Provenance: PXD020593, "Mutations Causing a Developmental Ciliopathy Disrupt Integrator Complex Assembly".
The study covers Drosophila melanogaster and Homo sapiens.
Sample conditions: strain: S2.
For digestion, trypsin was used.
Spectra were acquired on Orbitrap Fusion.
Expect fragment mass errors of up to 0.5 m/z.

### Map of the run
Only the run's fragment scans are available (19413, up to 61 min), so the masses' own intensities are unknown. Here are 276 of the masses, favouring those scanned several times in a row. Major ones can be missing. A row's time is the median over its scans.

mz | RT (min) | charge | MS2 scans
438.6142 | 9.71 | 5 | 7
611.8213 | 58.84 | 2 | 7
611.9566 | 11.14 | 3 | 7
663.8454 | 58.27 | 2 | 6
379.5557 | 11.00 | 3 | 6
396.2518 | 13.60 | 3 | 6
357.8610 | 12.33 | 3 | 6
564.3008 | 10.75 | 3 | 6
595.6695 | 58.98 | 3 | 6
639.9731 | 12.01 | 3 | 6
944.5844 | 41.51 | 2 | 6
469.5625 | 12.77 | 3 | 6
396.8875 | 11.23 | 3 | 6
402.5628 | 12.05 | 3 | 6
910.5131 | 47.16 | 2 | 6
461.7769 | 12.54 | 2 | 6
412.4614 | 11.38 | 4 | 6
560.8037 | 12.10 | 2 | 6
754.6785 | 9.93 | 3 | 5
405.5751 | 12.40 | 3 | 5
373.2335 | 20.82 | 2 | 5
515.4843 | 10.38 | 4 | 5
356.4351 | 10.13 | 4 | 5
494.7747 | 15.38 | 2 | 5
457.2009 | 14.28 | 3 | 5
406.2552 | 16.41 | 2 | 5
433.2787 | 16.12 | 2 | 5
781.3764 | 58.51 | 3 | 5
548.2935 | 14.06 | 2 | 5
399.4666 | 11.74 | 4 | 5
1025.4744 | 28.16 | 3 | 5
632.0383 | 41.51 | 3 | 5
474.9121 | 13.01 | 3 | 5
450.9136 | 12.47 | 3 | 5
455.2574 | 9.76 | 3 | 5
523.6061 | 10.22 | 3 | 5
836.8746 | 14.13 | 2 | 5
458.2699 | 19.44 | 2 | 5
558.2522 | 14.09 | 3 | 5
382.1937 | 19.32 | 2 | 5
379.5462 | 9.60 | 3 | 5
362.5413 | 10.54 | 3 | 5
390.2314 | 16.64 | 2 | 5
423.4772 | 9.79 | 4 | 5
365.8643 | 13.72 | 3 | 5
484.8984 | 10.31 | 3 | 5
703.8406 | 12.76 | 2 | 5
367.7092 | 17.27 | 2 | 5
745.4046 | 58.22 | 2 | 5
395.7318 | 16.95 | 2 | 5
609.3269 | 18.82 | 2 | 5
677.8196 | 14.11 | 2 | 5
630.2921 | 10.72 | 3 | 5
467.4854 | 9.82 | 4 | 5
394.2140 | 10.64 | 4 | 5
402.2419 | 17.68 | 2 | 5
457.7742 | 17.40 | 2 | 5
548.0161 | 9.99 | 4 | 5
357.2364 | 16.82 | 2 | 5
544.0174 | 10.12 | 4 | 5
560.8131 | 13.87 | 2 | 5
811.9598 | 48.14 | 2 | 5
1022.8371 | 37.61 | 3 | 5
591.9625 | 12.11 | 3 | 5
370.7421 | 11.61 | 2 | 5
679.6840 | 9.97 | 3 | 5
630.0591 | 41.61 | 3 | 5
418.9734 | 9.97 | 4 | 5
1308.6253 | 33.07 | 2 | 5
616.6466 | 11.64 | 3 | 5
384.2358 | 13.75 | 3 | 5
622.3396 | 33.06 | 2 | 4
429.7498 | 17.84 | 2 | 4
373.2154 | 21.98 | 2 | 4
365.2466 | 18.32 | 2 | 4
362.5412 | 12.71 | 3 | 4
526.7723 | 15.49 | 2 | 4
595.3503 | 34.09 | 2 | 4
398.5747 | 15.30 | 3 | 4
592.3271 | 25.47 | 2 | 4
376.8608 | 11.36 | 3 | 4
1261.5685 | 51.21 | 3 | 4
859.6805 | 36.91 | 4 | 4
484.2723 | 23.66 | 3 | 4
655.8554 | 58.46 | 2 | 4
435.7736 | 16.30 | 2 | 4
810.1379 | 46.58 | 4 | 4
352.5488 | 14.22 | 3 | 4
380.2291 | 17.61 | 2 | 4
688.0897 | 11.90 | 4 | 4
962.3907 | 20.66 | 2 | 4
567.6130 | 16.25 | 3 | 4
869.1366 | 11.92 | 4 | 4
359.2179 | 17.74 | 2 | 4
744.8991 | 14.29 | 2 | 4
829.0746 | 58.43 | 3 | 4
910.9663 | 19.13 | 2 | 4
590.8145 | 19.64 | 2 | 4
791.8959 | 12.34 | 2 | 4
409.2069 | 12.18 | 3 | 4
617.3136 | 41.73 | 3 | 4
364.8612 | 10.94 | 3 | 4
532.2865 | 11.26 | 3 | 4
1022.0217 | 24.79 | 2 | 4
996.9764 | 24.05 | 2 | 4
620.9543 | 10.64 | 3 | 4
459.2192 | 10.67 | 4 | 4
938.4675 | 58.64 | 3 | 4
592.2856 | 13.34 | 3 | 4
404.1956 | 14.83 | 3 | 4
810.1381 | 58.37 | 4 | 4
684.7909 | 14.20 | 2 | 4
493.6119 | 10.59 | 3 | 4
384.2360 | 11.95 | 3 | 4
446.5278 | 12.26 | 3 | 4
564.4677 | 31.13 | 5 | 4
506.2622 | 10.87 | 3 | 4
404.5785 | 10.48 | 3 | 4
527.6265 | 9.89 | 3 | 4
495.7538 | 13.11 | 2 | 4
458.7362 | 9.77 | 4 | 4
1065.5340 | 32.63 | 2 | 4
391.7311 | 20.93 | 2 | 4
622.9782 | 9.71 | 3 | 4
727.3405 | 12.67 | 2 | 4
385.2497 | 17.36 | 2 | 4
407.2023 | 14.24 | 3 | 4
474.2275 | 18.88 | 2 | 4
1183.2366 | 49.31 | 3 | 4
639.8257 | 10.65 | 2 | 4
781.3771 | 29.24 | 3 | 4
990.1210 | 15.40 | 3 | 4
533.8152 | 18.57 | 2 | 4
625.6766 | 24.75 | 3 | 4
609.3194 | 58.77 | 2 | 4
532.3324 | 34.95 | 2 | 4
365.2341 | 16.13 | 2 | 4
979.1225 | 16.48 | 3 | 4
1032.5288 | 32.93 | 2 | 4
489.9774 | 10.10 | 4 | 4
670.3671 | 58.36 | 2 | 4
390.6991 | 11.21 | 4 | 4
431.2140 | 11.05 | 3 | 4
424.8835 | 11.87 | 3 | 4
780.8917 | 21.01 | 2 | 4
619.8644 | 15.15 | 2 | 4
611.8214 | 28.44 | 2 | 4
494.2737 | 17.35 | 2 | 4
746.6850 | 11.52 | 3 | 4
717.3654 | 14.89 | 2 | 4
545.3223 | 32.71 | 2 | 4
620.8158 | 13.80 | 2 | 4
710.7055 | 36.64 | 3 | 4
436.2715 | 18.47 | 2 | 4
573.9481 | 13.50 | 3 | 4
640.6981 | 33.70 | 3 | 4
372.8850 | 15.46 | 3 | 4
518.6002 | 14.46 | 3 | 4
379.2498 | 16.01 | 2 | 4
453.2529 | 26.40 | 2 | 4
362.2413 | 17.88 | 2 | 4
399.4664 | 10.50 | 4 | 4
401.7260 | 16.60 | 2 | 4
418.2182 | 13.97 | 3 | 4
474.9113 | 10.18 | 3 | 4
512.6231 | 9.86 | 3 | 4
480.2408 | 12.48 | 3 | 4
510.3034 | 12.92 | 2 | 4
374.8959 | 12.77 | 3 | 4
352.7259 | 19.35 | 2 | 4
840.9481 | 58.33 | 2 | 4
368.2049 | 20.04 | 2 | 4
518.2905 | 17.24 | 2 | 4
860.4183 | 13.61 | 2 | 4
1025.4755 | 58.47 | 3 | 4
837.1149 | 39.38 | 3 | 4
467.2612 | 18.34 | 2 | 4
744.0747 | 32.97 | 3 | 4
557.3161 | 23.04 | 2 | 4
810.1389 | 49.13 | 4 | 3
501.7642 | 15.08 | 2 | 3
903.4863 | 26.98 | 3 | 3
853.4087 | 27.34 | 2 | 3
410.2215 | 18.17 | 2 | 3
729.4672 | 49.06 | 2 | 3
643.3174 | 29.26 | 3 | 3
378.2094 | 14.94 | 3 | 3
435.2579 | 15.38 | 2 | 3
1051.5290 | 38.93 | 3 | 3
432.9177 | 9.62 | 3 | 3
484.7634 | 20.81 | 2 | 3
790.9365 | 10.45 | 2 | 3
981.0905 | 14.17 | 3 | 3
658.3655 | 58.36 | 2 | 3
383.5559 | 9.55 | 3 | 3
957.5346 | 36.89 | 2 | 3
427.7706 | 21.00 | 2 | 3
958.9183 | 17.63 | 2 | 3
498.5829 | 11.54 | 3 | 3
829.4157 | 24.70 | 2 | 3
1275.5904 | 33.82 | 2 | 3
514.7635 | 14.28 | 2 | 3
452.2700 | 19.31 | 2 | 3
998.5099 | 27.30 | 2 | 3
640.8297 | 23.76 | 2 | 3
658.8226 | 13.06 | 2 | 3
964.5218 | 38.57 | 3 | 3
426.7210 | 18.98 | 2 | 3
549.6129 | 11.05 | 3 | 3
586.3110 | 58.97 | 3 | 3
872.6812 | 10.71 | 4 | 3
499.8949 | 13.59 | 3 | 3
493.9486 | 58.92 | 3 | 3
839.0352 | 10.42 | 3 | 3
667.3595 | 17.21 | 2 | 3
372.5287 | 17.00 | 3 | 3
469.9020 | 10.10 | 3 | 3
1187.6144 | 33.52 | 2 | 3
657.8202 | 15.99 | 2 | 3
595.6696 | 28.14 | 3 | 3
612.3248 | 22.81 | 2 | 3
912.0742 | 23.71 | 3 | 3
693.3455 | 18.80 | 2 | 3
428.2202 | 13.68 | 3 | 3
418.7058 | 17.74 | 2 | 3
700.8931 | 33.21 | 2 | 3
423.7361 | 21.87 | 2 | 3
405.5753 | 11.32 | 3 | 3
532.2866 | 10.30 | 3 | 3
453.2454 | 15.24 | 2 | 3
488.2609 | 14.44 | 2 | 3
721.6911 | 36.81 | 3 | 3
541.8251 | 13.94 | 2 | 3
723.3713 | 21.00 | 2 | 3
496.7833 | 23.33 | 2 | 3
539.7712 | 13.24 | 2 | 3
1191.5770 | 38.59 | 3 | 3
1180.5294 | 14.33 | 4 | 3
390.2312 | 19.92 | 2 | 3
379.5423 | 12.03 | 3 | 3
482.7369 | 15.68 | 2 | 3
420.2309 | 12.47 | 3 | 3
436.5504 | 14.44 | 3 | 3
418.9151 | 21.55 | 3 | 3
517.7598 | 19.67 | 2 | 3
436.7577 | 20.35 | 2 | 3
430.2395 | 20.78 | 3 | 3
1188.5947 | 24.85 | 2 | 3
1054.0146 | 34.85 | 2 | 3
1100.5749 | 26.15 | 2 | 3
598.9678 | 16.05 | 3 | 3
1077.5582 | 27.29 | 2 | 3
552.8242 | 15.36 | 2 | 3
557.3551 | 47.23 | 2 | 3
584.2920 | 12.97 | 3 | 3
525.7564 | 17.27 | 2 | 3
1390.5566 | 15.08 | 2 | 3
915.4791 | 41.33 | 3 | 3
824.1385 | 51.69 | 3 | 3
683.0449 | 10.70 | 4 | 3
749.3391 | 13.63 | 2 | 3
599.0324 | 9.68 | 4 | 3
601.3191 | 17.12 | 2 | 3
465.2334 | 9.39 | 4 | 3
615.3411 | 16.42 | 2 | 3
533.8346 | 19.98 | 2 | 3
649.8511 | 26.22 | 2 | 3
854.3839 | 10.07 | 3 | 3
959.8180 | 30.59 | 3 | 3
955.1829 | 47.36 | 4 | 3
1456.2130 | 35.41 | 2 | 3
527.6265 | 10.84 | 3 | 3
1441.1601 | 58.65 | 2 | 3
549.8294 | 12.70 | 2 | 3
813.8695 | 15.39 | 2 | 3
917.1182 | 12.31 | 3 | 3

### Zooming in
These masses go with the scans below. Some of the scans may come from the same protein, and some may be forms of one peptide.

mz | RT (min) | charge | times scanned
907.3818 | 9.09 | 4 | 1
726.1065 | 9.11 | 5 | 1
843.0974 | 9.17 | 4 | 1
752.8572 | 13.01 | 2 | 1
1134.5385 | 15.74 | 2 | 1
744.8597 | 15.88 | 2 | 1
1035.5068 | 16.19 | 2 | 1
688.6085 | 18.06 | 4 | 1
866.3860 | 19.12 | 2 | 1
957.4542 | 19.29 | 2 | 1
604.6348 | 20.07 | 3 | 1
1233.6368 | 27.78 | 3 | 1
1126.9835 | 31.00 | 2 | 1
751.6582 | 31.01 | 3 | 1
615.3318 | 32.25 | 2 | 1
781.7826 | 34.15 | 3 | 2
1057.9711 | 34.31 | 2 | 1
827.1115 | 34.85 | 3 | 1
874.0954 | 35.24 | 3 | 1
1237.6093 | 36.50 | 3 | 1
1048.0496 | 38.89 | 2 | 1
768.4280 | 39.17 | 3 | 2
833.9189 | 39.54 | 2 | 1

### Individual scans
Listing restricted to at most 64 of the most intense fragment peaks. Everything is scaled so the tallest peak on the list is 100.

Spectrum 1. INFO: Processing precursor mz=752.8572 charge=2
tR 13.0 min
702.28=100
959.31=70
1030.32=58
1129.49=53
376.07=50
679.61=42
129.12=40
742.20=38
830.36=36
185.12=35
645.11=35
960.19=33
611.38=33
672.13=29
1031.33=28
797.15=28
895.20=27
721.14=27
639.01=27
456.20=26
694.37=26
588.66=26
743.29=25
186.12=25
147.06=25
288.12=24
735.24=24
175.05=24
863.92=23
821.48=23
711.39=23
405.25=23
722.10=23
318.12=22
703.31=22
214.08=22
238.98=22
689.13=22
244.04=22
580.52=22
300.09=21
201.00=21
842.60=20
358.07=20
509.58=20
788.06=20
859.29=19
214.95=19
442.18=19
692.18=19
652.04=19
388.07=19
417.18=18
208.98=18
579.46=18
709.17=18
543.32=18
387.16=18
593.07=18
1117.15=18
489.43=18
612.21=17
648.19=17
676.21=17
Potential peptides:
- VEM[+15.9949]VAEQGGGNEIR [0.99]
Peaks accounted for: 175.05 = y(1), 288.12 = y(2), 417.18 = y(3), 645.11 = y(6), 702.28 = y(7), 830.36 = y(8), 959.31 = y(9), 1030.32 = y(10), 1129.49 = y(11), 639.01 = y(12)²⁺, 376.07 = b(3), 358.07 = b(3)-H2O, 201.00 = a(2), 703.31 = y(7) M+1, 960.19 = y(9) M+1, 1031.33 = y(10) M+1

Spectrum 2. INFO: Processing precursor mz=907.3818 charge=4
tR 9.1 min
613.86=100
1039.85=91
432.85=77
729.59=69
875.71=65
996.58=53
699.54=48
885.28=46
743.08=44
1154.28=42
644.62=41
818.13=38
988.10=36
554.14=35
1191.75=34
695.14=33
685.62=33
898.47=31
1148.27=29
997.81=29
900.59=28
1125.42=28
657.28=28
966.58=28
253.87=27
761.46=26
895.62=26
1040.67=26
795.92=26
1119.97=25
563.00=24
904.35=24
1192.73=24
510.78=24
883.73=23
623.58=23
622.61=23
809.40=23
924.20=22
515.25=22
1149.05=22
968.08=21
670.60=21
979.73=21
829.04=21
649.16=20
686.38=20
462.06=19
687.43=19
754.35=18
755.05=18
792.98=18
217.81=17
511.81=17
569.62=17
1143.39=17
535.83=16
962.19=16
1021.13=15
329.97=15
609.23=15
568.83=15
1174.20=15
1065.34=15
Potential peptides:
- RPHESSTSSSSTSGC[+57.0215]SGSGSSMSSSASSGSSDTQKEK [0.90]
Peaks accounted for: 968.08 = y(20)²⁺, 996.58 = y(21)²⁺, 1039.85 = y(22)²⁺, 1119.97 = y(23)²⁺, 1191.75 = y(25)²⁺, 1143.39 = b(11), 695.14 = b(14)²⁺, 515.25 = y(4)-NH3, 904.35 = y(8)-H2O, 1125.42 = b(11)-H2O or y(35)³⁺

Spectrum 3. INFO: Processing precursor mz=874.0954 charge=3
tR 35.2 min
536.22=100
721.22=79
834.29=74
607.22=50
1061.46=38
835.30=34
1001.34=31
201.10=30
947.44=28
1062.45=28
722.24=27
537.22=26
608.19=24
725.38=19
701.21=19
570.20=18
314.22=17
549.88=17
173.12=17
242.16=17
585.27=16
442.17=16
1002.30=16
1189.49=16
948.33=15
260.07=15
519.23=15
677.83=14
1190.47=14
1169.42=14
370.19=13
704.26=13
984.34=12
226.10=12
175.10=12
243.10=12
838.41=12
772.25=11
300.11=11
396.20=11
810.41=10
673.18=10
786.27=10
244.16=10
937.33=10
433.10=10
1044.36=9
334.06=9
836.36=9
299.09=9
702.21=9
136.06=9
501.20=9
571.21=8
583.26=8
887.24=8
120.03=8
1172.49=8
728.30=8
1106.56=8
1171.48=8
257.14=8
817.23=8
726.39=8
Potential peptides:
- SLLQQMADNPAMMQNLLNAPYTR [0.99]
Peaks accounted for: 175.10 = y(1), 536.22 = y(4), 607.22 = y(5), 721.22 = y(6), 834.29 = y(7), 947.44 = y(8), 1061.46 = y(9), 1189.49 = y(10), 810.41 = y(14)²⁺, 201.10 = b(2), 314.22 = b(3), 442.17 = b(4), 570.20 = b(5), 701.21 = b(6), 772.25 = b(7), 887.24 = b(8), 1001.34 = b(9), 1169.42 = b(11), 585.27 = b(11)²⁺, 704.26 = y(6)-NH3, 817.23 = y(7)-NH3, 1171.48 = y(10)-H2O, 1172.49 = y(10)-NH3, 984.34 = b(9)-NH3, 173.12 = a(2), 136.06 = imm Y, 537.22 = y(4) M+1, 571.21 = b(5) M+1, 608.19 = y(5) M+1, 702.21 = b(6) M+1, 722.24 = y(6) M+1, 835.30 = y(7) M+1, 948.33 = y(8) M+1, 1002.30 = b(9) M+1, 1062.45 = y(9) M+1, 1190.47 = y(10) M+1

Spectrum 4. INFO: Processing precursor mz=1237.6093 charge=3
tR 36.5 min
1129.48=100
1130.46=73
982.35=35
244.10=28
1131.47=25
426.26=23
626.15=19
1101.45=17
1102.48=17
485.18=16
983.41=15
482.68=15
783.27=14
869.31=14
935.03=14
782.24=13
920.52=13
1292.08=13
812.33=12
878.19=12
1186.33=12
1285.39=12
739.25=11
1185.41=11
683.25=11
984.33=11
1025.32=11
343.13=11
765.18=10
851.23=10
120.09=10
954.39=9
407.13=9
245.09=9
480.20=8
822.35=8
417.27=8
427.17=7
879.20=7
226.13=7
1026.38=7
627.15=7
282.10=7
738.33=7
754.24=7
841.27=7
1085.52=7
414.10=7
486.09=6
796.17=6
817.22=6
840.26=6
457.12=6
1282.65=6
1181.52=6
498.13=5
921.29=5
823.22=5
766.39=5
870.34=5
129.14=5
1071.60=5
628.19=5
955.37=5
Potential peptides: no peptide assigned

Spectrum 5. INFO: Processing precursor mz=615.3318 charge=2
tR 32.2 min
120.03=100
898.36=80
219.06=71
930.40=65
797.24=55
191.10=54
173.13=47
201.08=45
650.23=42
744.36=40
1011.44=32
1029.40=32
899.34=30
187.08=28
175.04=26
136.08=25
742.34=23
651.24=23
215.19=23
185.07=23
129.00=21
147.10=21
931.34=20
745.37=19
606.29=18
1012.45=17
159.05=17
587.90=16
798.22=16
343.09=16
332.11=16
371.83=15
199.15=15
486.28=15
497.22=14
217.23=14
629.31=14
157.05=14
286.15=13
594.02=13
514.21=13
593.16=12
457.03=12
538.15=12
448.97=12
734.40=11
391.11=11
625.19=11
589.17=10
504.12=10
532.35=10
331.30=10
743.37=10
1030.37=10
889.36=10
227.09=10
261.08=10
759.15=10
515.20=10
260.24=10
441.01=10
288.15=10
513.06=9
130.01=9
Potential peptides:
- FALTFGFDAIK [0.99]
Peaks accounted for: 147.10 = y(1), 260.24 = y(2), 593.16 = y(5), 650.23 = y(6), 797.24 = y(7), 898.36 = y(8), 1011.44 = y(9), 219.06 = b(2), 332.11 = b(3), 129.00 = y(1)-H2O, 201.08 = b(2)-H2O, 191.10 = a(2), 606.29 = prec-H2O²⁺, 651.24 = y(6) M+1, 798.22 = y(7) M+1, 1012.45 = y(9) M+1

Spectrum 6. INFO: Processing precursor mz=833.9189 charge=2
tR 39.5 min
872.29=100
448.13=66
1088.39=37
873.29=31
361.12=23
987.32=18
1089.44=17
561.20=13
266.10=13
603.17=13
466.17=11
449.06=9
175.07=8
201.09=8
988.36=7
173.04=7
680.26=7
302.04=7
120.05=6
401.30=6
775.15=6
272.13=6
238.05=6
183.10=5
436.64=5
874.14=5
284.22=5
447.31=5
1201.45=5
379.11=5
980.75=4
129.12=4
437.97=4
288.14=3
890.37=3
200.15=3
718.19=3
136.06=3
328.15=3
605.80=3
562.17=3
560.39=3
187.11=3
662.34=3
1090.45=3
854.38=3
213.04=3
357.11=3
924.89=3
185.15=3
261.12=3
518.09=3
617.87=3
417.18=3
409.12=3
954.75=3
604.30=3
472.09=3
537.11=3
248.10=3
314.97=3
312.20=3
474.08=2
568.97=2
Potential peptides: no confident match

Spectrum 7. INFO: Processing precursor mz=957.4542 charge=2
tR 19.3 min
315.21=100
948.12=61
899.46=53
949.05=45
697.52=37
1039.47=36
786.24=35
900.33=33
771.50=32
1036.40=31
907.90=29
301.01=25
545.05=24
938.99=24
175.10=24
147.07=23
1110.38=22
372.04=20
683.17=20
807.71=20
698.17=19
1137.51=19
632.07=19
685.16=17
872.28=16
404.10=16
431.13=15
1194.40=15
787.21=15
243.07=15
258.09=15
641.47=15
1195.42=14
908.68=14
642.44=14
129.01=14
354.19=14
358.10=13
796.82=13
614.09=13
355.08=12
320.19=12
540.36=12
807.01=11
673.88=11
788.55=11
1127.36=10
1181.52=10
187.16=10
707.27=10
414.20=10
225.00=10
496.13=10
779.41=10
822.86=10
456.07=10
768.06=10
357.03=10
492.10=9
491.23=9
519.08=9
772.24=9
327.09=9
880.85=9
Potential peptides:
- [+42.0106]-MEQNSTAAGNANPATVPAK [0.99]
Peaks accounted for: 147.07 = y(1), 315.21 = y(3), 414.20 = y(4), 683.17 = y(7), 1039.47 = y(11), 1110.38 = y(12), 1181.52 = y(13), 431.13 = b(3), 545.05 = b(4), 632.07 = b(5), 129.01 = y(1)-H2O, 614.09 = b(5)-H2O, 786.24 = b(7)-H2O, 948.12 = prec-H2O²⁺

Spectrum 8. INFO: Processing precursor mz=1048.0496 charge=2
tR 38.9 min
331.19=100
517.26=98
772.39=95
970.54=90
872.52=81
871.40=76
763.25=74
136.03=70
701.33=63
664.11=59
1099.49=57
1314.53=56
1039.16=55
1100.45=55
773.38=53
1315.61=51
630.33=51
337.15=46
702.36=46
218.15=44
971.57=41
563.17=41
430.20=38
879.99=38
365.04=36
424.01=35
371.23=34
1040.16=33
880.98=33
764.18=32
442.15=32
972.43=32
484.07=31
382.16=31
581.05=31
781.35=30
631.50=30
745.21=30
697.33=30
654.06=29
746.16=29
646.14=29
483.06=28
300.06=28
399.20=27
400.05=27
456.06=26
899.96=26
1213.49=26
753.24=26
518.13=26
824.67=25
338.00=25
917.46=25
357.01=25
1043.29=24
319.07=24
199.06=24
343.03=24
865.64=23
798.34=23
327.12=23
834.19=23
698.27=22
Potential peptides:
- GSGYSETVTNEVVAALSVLAK [0.99]
Peaks accounted for: 218.15 = y(2), 331.19 = y(3), 430.20 = y(4), 517.26 = y(5), 630.33 = y(6), 701.33 = y(7), 772.39 = y(8), 871.40 = y(9), 970.54 = y(10), 1099.49 = y(11), 1213.49 = y(12), 1314.53 = y(13), 365.04 = b(4), 581.05 = b(6), 781.35 = b(8), 563.17 = b(6)-H2O, 664.11 = b(7)-H2O, 763.25 = b(8)-H2O, 753.24 = a(8), 1039.16 = prec-H2O²⁺, 136.03 = imm Y, 518.13 = y(5) M+1, 764.18 = b(8)-H2O M+1, 773.38 = y(8) M+1, 971.57 = y(10) M+1, 1315.61 = y(13) M+1

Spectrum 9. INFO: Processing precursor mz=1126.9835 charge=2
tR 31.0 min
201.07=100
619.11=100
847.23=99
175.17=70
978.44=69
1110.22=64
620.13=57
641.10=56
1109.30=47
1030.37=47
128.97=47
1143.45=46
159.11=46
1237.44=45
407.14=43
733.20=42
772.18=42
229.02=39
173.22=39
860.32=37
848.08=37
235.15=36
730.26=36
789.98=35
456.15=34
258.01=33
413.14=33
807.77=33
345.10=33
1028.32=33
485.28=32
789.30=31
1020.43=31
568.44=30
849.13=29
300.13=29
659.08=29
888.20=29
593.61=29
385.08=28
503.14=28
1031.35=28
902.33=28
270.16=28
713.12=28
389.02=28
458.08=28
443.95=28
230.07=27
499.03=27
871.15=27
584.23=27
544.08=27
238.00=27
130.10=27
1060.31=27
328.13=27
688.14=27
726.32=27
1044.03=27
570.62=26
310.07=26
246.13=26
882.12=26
Potential peptides:
- SLMDNPMVQQMMNNPDTMR [0.99]
Peaks accounted for: 175.17 = y(1), 407.14 = y(3), 619.11 = y(5), 733.20 = y(6), 847.23 = y(7), 978.44 = y(8), 1109.30 = y(9), 1237.44 = y(10), 201.07 = b(2), 789.30 = b(7), 888.20 = b(8), 389.02 = y(3)-H2O, 544.08 = b(5)-NH3, 641.10 = b(6)-NH3, 772.18 = b(7)-NH3, 871.15 = b(8)-NH3, 173.22 = a(2), 848.08 = y(7) M+1

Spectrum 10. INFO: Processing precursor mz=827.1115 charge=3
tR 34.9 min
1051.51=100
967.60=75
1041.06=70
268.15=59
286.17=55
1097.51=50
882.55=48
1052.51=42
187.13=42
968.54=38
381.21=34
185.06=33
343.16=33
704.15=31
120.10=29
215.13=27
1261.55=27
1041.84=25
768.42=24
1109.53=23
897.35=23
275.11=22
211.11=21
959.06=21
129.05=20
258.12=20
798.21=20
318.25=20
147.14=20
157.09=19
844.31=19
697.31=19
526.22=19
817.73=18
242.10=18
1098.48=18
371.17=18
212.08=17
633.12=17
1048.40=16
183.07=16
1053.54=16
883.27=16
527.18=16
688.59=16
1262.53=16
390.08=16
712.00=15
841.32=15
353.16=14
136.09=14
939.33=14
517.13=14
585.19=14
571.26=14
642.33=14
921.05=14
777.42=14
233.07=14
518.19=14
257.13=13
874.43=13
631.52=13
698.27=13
Potential peptides:
- LATLFGLLDC[+57.0215]NPLPLHANMIQK [0.99]
Peaks accounted for: 147.14 = y(1), 275.11 = y(2), 704.15 = y(6), 841.32 = y(7), 1051.51 = y(9), 526.22 = y(9)²⁺, 1261.55 = y(11), 631.52 = y(11)²⁺, 768.42 = y(13)²⁺, 882.55 = y(15)²⁺, 939.33 = y(16)²⁺, 967.60 = y(17)²⁺, 1041.06 = y(18)²⁺, 1097.51 = y(19)²⁺, 185.06 = b(2), 286.17 = b(3), 129.05 = y(1)-H2O, 257.13 = y(2)-H2O, 268.15 = b(3)-H2O, 381.21 = b(4)-H2O, 585.19 = b(6)-H2O, 157.09 = a(2), 258.12 = a(3) or y(2)-NH3, 371.17 = y(3)-NH3 or a(4), 120.10 = imm F, 1052.51 = y(9) M+1, 1262.53 = y(11) M+1

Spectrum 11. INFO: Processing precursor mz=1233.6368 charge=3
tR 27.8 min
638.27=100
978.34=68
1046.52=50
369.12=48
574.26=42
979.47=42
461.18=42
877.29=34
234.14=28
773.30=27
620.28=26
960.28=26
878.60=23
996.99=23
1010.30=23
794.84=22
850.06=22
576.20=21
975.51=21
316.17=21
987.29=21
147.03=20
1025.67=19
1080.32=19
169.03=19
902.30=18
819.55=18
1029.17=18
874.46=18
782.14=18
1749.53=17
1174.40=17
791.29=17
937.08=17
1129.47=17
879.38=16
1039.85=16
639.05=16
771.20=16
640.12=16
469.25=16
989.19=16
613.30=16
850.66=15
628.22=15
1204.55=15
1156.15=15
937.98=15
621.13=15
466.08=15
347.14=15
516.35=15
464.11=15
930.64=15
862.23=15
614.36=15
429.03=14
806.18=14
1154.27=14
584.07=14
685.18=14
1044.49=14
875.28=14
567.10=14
Potential peptides:
- HLGSATAPAATPVSLNNNSFGLTATTGTATTAQLGGLSK [0.99]
Peaks accounted for: 147.03 = y(1), 234.14 = y(2), 347.14 = y(3), 461.18 = y(5), 574.26 = y(6), 773.30 = y(8), 874.46 = y(9), 975.51 = y(10), 1046.52 = y(11), 1204.55 = y(13), 466.08 = b(5), 567.10 = b(6), 638.27 = b(7), 877.29 = b(10), 978.34 = b(11), 1174.40 = b(13), 902.30 = b(19)²⁺, 1129.47 = y(12)-H2O, 620.28 = b(7)-H2O, 979.47 = b(11) M+1

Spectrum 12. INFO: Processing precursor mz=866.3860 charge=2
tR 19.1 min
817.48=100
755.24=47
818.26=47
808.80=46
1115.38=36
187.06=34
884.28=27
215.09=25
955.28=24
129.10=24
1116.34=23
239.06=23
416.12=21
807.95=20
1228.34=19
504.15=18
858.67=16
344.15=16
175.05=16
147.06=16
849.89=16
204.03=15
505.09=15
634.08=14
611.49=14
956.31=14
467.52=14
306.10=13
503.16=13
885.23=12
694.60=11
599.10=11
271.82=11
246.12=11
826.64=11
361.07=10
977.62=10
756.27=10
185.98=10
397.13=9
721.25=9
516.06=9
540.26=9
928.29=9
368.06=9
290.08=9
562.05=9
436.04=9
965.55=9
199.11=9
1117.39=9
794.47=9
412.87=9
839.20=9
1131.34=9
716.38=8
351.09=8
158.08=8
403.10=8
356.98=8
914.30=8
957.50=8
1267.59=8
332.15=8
Potential peptides:
- TLEC[+57.0215]LC[+57.0215]AEGSATYTR [0.99]
Peaks accounted for: 175.05 = y(1), 540.26 = y(4), 755.24 = y(7), 884.28 = y(8), 955.28 = y(9), 1115.38 = y(10), 1228.34 = y(11), 215.09 = b(2), 344.15 = b(3), 504.15 = b(4), 187.06 = a(2), 756.27 = y(7) M+1, 885.23 = y(8) M+1, 956.31 = y(9) M+1, 1116.34 = y(10) M+1

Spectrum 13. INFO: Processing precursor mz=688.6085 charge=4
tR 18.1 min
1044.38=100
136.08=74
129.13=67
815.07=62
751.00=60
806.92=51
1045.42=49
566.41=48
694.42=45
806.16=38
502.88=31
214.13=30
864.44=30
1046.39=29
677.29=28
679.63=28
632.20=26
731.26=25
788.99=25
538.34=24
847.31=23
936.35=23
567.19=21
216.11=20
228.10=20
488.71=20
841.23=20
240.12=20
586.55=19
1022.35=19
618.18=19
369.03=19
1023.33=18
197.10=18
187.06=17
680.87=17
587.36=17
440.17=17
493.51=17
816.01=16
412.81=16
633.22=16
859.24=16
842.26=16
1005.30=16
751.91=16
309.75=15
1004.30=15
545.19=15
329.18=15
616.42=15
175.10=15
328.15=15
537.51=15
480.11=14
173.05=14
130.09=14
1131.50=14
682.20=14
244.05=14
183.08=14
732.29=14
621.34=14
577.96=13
Potential peptides:
- QIKEESGSYVQISQKPTDVSLQER with an M+2 precursor [0.99]
Peaks accounted for: 175.10 = y(1), 545.19 = y(4), 632.20 = y(5), 731.26 = y(6), 1044.38 = y(9), 694.42 = y(12)²⁺, 751.00 = y(13)²⁺, 815.07 = y(14)²⁺, 864.44 = y(15)²⁺, 859.24 = b(8), 1022.35 = b(9), 682.20 = b(12)²⁺, 841.23 = b(8)-H2O, 1004.30 = b(9)-H2O, 1005.30 = b(9)-NH3, 214.13 = a(2), 136.08 = imm Y, 732.29 = y(6) M+1, 1045.42 = y(9) M+1

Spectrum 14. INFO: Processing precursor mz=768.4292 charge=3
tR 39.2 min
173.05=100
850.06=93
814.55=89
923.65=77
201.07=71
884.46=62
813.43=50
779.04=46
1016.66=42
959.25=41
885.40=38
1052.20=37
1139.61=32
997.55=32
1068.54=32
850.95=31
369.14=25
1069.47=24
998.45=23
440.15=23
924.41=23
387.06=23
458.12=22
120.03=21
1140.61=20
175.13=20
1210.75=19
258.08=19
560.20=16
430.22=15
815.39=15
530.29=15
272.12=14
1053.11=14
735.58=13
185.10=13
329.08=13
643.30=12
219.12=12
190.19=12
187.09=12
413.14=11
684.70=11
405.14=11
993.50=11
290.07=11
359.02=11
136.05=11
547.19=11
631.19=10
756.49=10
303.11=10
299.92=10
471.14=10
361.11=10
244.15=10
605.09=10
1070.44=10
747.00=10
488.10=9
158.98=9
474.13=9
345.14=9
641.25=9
Potential peptides:
- SLADAFAASTSAAAAIAGLINLKR [0.99]
Peaks accounted for: 175.13 = y(1), 303.11 = y(2), 530.29 = y(4), 643.30 = y(5), 756.49 = y(6), 813.43 = y(7), 884.46 = y(8), 997.55 = y(9), 1068.54 = y(10), 1139.61 = y(11), 1210.75 = y(12), 641.25 = y(13)²⁺, 684.70 = y(14)²⁺, 735.58 = y(15)²⁺, 779.04 = y(16)²⁺, 814.55 = y(17)²⁺, 850.06 = y(18)²⁺, 923.65 = y(19)²⁺, 959.25 = y(20)²⁺, 1016.66 = y(21)²⁺, 1052.20 = y(22)²⁺, 201.07 = b(2), 272.12 = b(3), 387.06 = b(4), 458.12 = b(5), 547.19 = b(12)²⁺, 369.14 = b(4)-H2O, 440.15 = b(5)-H2O, 173.05 = a(2), 244.15 = a(3), 120.03 = imm F, 885.40 = y(8) M+1, 998.45 = y(9) M+1, 1069.47 = y(10) M+1, 1140.61 = y(11) M+1

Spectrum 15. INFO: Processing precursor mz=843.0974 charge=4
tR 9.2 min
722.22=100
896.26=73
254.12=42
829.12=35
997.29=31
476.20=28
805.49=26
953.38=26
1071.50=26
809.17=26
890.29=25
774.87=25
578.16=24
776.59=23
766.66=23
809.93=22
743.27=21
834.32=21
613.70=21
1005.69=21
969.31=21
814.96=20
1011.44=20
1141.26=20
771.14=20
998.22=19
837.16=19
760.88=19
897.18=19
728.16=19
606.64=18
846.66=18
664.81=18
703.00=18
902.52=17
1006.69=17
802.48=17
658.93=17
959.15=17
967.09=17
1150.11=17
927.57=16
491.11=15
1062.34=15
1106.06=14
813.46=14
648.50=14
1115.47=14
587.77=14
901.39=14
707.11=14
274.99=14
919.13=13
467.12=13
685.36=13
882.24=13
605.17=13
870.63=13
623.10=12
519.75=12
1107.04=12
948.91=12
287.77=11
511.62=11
Potential peptides:
- RPHESSTSSSSTSGC[+57.0215]SGSGSSMSSSASSGSSDTQK [0.99]
Peaks accounted for: 274.99 = y(2), 491.11 = y(4), 578.16 = y(5), 722.22 = y(7), 809.17 = y(8), 896.26 = y(9), 1141.26 = y(12), 254.12 = b(2), 882.24 = b(8), 969.31 = b(9), 774.87 = b(15)²⁺, 846.66 = b(17)²⁺, 890.29 = b(18)²⁺, 1071.50 = b(22)²⁺, 953.38 = b(20)-H2O²⁺, 1062.34 = b(22)-H2O²⁺, 997.29 = b(21)-H2O²⁺ or b(21)-NH3²⁺, 897.18 = y(9) M+1

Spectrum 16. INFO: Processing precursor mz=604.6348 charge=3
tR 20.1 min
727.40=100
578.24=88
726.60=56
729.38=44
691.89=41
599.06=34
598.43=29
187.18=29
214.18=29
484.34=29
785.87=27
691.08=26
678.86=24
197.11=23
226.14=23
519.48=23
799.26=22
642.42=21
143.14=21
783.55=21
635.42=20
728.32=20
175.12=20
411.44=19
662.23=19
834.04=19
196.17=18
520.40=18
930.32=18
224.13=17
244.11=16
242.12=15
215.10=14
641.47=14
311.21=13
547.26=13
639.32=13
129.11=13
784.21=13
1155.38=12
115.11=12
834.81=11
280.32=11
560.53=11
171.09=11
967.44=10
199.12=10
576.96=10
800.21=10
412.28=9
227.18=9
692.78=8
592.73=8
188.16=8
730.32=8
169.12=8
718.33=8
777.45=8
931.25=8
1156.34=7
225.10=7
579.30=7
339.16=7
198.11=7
Potential peptides:
- QLITSNPQMHDLMQR [0.99]
Peaks accounted for: 175.12 = y(1), 547.26 = y(4), 662.23 = y(5), 799.26 = y(6), 930.32 = y(7), 1155.38 = y(9), 578.24 = y(9)²⁺, 635.42 = y(10)²⁺, 678.86 = y(11)²⁺, 729.38 = y(12)²⁺, 785.87 = y(13)²⁺, 242.12 = b(2), 224.13 = b(2)-H2O, 639.32 = b(6)-H2O, 800.21 = y(6) M+1, 931.25 = y(7) M+1, 1156.34 = y(9) M+1

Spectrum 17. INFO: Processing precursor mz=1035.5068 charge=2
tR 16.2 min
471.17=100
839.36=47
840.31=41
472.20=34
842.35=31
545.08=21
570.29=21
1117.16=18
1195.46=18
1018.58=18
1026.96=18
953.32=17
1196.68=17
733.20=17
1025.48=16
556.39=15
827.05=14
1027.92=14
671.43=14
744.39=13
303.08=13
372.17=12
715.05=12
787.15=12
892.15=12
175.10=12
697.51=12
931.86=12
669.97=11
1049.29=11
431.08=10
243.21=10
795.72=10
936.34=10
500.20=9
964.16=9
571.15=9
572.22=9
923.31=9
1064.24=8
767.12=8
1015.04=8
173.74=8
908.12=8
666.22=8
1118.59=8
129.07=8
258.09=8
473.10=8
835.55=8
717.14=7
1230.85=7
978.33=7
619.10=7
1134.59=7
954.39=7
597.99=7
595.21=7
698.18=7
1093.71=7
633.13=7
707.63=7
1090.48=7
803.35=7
Against scan 7, the neutral mass is about 156.11 Da heavier. The peaks in common include scan 7's b(3) and b(4). Moved by the same mass: scan 7's y(3) to 471.17 (y(4) here), y(4) to 570.29 (y(5) here), y(7) to 839.36 (y(8) here), y(11) to 1195.46 (y(12) here).
Potential peptides:
- [+42.0106]-MEQNSTAAGNANPATVPAKR [0.99]
Peaks accounted for: 175.10 = y(1), 471.17 = y(4), 570.29 = y(5), 671.43 = y(6), 839.36 = y(8), 953.32 = y(9), 1195.46 = y(12), 431.08 = b(3), 545.08 = b(4), 733.20 = b(6), 936.34 = y(9)-NH3, 715.05 = b(6)-H2O, 787.15 = b(7)-NH3, 303.08 = y(2) or b(2), 472.20 = y(4) M+1, 571.15 = y(5) M+1, 954.39 = y(9) M+1

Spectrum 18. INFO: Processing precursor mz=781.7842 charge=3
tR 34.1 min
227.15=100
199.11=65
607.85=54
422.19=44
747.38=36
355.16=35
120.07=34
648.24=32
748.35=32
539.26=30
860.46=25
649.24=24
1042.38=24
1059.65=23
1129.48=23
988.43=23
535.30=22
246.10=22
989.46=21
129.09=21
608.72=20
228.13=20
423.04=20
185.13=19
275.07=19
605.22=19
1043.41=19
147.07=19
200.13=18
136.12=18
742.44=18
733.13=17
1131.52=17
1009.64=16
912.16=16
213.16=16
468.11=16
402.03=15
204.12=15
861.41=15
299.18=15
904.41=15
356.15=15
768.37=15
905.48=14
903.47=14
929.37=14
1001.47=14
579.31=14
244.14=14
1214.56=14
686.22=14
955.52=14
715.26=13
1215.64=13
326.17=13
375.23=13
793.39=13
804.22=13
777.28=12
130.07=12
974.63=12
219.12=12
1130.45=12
Potential peptides:
- ILVAQKFEAEPEQLVLIFAGK [0.99]
Peaks accounted for: 147.07 = y(1), 204.12 = y(2), 275.07 = y(3), 422.19 = y(4), 535.30 = y(5), 648.24 = y(6), 747.38 = y(7), 860.46 = y(8), 988.43 = y(9), 1214.56 = y(11), 607.85 = y(11)²⁺, 1009.64 = y(18)²⁺, 227.15 = b(2), 326.17 = b(3), 929.37 = b(8), 1129.48 = b(10), 742.44 = b(13)²⁺, 199.11 = a(2), 120.07 = imm F, 861.41 = y(8) M+1, 1130.45 = b(10) M+1

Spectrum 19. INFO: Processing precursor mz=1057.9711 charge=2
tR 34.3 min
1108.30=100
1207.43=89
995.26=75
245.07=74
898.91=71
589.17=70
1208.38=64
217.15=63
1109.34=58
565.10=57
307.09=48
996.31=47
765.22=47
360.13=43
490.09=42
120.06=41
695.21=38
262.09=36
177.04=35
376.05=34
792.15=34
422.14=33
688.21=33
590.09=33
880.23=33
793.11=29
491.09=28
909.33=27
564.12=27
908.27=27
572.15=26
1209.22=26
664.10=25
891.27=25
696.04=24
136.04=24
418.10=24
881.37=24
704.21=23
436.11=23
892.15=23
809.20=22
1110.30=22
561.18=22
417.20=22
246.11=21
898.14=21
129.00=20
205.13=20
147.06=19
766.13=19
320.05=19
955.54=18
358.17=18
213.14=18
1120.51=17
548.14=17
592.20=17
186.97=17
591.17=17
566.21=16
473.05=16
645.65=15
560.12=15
Potential peptides:
- GFDPFMNVVLDDTVEEC[+57.0215]K [0.99]
Peaks accounted for: 147.06 = y(1), 307.09 = y(2), 436.11 = y(3), 565.10 = y(4), 664.10 = y(5), 765.22 = y(6), 880.23 = y(7), 995.26 = y(8), 1108.30 = y(9), 1207.43 = y(10), 205.13 = b(2), 320.05 = b(3), 417.20 = b(4), 564.12 = b(5), 695.21 = b(6), 809.20 = b(7), 908.27 = b(8), 1120.51 = b(10), 129.00 = y(1)-H2O, 418.10 = y(3)-H2O, 548.14 = y(4)-NH3, 186.97 = b(2)-H2O, 792.15 = b(7)-NH3, 891.27 = b(8)-NH3, 177.04 = a(2), 120.06 = imm F, 566.21 = y(4) M+1, 766.13 = y(6) M+1, 881.37 = y(7) M+1, 996.31 = y(8) M+1, 1109.34 = y(9) M+1, 1208.38 = y(10) M+1

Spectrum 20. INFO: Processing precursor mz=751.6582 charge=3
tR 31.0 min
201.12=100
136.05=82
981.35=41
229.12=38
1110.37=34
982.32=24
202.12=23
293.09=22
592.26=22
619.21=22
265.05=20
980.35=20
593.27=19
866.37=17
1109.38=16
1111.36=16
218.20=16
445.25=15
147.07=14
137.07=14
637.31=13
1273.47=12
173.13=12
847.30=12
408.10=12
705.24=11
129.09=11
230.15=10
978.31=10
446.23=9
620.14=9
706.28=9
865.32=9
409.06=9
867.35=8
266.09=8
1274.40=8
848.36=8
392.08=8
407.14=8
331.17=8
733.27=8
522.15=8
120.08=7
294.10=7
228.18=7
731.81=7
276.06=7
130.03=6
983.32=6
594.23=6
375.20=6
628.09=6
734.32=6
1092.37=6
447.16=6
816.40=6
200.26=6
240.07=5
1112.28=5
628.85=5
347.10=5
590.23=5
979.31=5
The same neutral mass as scan 9, in a different charge state and at about the same time. Shared peaks include scan 9's b(2), y(3), y(6), y(7), y(8) and y(9).
Potential peptides:
- SLMDNPMVQQMMNNPDTMR [0.99]
Peaks accounted for: 407.14 = y(3), 522.15 = y(4), 733.27 = y(6), 847.30 = y(7), 978.31 = y(8), 1109.38 = y(9), 201.12 = b(2), 866.37 = b(15)²⁺, 1092.37 = y(9)-NH3, 173.13 = a(2), 619.21 = y(5) or y(10)²⁺, 848.36 = y(7) M+1, 979.31 = y(8) M+1

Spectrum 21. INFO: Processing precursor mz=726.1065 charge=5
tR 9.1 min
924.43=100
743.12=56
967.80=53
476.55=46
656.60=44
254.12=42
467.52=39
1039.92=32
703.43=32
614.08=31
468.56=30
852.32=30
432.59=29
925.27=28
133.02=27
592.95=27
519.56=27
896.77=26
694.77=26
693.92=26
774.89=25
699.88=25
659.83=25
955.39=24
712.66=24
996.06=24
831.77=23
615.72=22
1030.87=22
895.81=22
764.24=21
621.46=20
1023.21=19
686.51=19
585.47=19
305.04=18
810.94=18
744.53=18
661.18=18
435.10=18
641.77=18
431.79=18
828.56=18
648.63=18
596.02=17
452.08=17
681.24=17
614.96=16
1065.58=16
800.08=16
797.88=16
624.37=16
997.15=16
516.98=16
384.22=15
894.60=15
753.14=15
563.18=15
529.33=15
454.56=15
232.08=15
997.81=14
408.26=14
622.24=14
The same neutral mass as scan 2, at another charge and at about the same time. Recurring here: that scan's b(14)²⁺, y(20)²⁺ and y(22)²⁺.
Potential peptides:
- RPHESSTSSSSTSGC[+57.0215]SGSGSSMSSSASSGSSDTQKEK [0.90]
Peaks accounted for: 656.60 = y(13)²⁺, 699.88 = y(14)²⁺, 895.81 = y(18)²⁺, 924.43 = y(19)²⁺, 967.80 = y(20)²⁺, 1039.92 = y(22)²⁺, 254.12 = b(2), 694.77 = b(14)²⁺, 774.89 = b(15)²⁺

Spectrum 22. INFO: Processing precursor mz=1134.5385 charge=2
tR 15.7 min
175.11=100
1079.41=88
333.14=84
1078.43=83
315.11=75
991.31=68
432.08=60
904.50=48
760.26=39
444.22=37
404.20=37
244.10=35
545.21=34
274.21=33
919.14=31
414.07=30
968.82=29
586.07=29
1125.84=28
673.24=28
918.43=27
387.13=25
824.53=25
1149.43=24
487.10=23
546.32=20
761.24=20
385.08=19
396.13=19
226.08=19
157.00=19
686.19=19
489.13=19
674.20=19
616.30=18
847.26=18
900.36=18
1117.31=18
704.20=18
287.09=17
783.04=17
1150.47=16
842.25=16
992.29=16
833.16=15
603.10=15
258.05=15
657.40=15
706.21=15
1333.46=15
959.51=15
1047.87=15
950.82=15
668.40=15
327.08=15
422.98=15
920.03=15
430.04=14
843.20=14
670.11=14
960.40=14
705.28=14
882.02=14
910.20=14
Potential peptides:
- SSSAVGNTSSGPSASSGSSGATGLVR [0.99]
Peaks accounted for: 175.11 = y(1), 274.21 = y(2), 387.13 = y(3), 444.22 = y(4), 545.21 = y(5), 616.30 = y(6), 673.24 = y(7), 760.26 = y(8), 847.26 = y(9), 904.50 = y(10), 991.31 = y(11), 1078.43 = y(12), 1149.43 = y(13), 1333.46 = y(15), 783.04 = y(18)²⁺, 919.14 = y(21)²⁺, 333.14 = b(4), 432.08 = b(5), 489.13 = b(6), 603.10 = b(7), 704.20 = b(8), 315.11 = b(4)-H2O, 414.07 = b(5)-H2O, 586.07 = b(7)-NH3, 686.19 = b(8)-H2O, 157.00 = y(1)-H2O or b(2)-H2O, 761.24 = y(8) M+1, 992.29 = y(11) M+1, 1150.47 = y(13) M+1

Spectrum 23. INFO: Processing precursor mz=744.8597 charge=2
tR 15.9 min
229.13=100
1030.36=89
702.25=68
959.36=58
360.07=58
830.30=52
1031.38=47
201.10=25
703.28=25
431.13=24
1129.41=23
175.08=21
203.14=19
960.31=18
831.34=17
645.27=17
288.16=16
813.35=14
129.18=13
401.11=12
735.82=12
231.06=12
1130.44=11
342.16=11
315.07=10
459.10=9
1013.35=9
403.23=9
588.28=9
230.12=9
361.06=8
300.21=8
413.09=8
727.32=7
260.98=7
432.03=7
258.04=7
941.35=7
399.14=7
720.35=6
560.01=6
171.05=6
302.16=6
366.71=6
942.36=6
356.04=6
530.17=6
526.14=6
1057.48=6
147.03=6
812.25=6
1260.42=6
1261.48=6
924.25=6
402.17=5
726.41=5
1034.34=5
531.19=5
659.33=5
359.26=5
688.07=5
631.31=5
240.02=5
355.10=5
Compared with scan 1, this peptide measures about 16.00 Da lighter. The peaks in common include that scan's y(1), y(2), y(6), y(7), y(8), y(9), y(10) and y(11). Moved by the same mass: that scan's b(3) to 360.07.
Potential peptides:
- VEMVAEQGGGNEIR [0.99]
Peaks accounted for: 175.08 = y(1), 288.16 = y(2), 531.19 = y(4), 588.28 = y(5), 645.27 = y(6), 702.25 = y(7), 830.30 = y(8), 959.36 = y(9), 1030.36 = y(10), 1129.41 = y(11), 1260.42 = y(12), 229.13 = b(2), 360.07 = b(3), 459.10 = b(4), 530.17 = b(5), 659.33 = b(6), 399.14 = y(3)-H2O, 812.25 = y(8)-H2O, 813.35 = y(8)-NH3, 1013.35 = y(10)-NH3, 342.16 = b(3)-H2O, 201.10 = a(2), 431.13 = a(4), 631.31 = a(6), 735.82 = prec-H2O²⁺, 361.06 = b(3) M+1, 703.28 = y(7) M+1, 831.34 = y(8) M+1, 960.31 = y(9) M+1, 1031.38 = y(10) M+1, 1130.44 = y(11) M+1, 1261.48 = y(12) M+1

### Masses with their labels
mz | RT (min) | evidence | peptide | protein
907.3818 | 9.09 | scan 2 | RPHESSTSSSSTSGC[+57.0215]SGSGSSMSSSASSGSSDTQKEK | MED1
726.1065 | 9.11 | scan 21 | RPHESSTSSSSTSGC[+57.0215]SGSGSSMSSSASSGSSDTQKEK | MED1
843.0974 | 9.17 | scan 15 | RPHESSTSSSSTSGC[+57.0215]SGSGSSMSSSASSGSSDTQK | MED1
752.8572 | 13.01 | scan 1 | VEM[+15.9949]VAEQGGGNEIR | Zif
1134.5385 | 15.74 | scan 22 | SSSAVGNTSSGPSASSGSSGATGLVR | MED1
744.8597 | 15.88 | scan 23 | VEMVAEQGGGNEIR | Zif
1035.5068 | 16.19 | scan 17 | [+42.0106]-MEQNSTAAGNANPATVPAKR | RE19335p (Q8SXJ8)
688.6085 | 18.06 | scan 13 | QIKEESGSYVQISQKPTDVSLQER with an M+2 precursor | ps
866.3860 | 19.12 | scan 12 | TLEC[+57.0215]LC[+57.0215]AEGSATYTR | SA1
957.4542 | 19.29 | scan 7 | [+42.0106]-MEQNSTAAGNANPATVPAK | RE19335p (Q8SXJ8)
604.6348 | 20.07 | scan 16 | QLITSNPQMHDLMQR | Ubqn
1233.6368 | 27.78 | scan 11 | HLGSATAPAATPVSLNNNSFGLTATTGTATTAQLGGLSK | ps
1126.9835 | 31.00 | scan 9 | SLMDNPMVQQMMNNPDTMR | Ubqn
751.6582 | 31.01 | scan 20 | SLMDNPMVQQMMNNPDTMR | Ubqn
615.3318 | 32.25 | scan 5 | FALTFGFDAIK | SA1
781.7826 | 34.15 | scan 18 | ILVAQKFEAEPEQLVLIFAGK | Ubqn
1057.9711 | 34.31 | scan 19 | GFDPFMNVVLDDTVEEC[+57.0215]K | SNRPG
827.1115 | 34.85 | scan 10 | LATLFGLLDC[+57.0215]NPLPLHANMIQK | ATP-dependent RNA helicase (Q6NQY9)
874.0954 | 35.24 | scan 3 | SLLQQMADNPAMMQNLLNAPYTR | Ubqn
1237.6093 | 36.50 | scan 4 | unknown | -
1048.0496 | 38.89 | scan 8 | GSGYSETVTNEVVAALSVLAK | ps
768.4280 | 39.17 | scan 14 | SLADAFAASTSAAAAIAGLINLKR | MED1
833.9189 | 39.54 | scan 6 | unknown | -

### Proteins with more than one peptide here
- Scans 2, 14, 15, 21 and 22: 4 peptides of Mediator of RNA polymerase II transcription subunit 1 (MED1, Q9VP05). These scans cover residues 592-615, 752-788 and 912-937 of its 1475 residues.
- Scans 3, 9, 16, 18 and 20: 4 peptides of Ubiquilin-like protein (Ubqn, Q9VWD9). These scans cover residues 35-55, 141-174 and 314-336 of its 547 residues.
- Scans 5 and 12: 2 peptides of LD34181p (SA1, Q9VM62). These scans cover residues 668-682 and 992-1002 of its 1127 residues.
- Scans 7 and 17: 2 peptides of RE19335p (CG17493, Q8SXJ8). These scans cover residues 94-113 of its 275 residues.
- Scans 8, 11 and 13: 3 peptides of RNA-binding protein Pasilla (ps, A0A0B4KGY6). These scans cover residues 391-414, 536-556 and 643-681 of its 780 residues.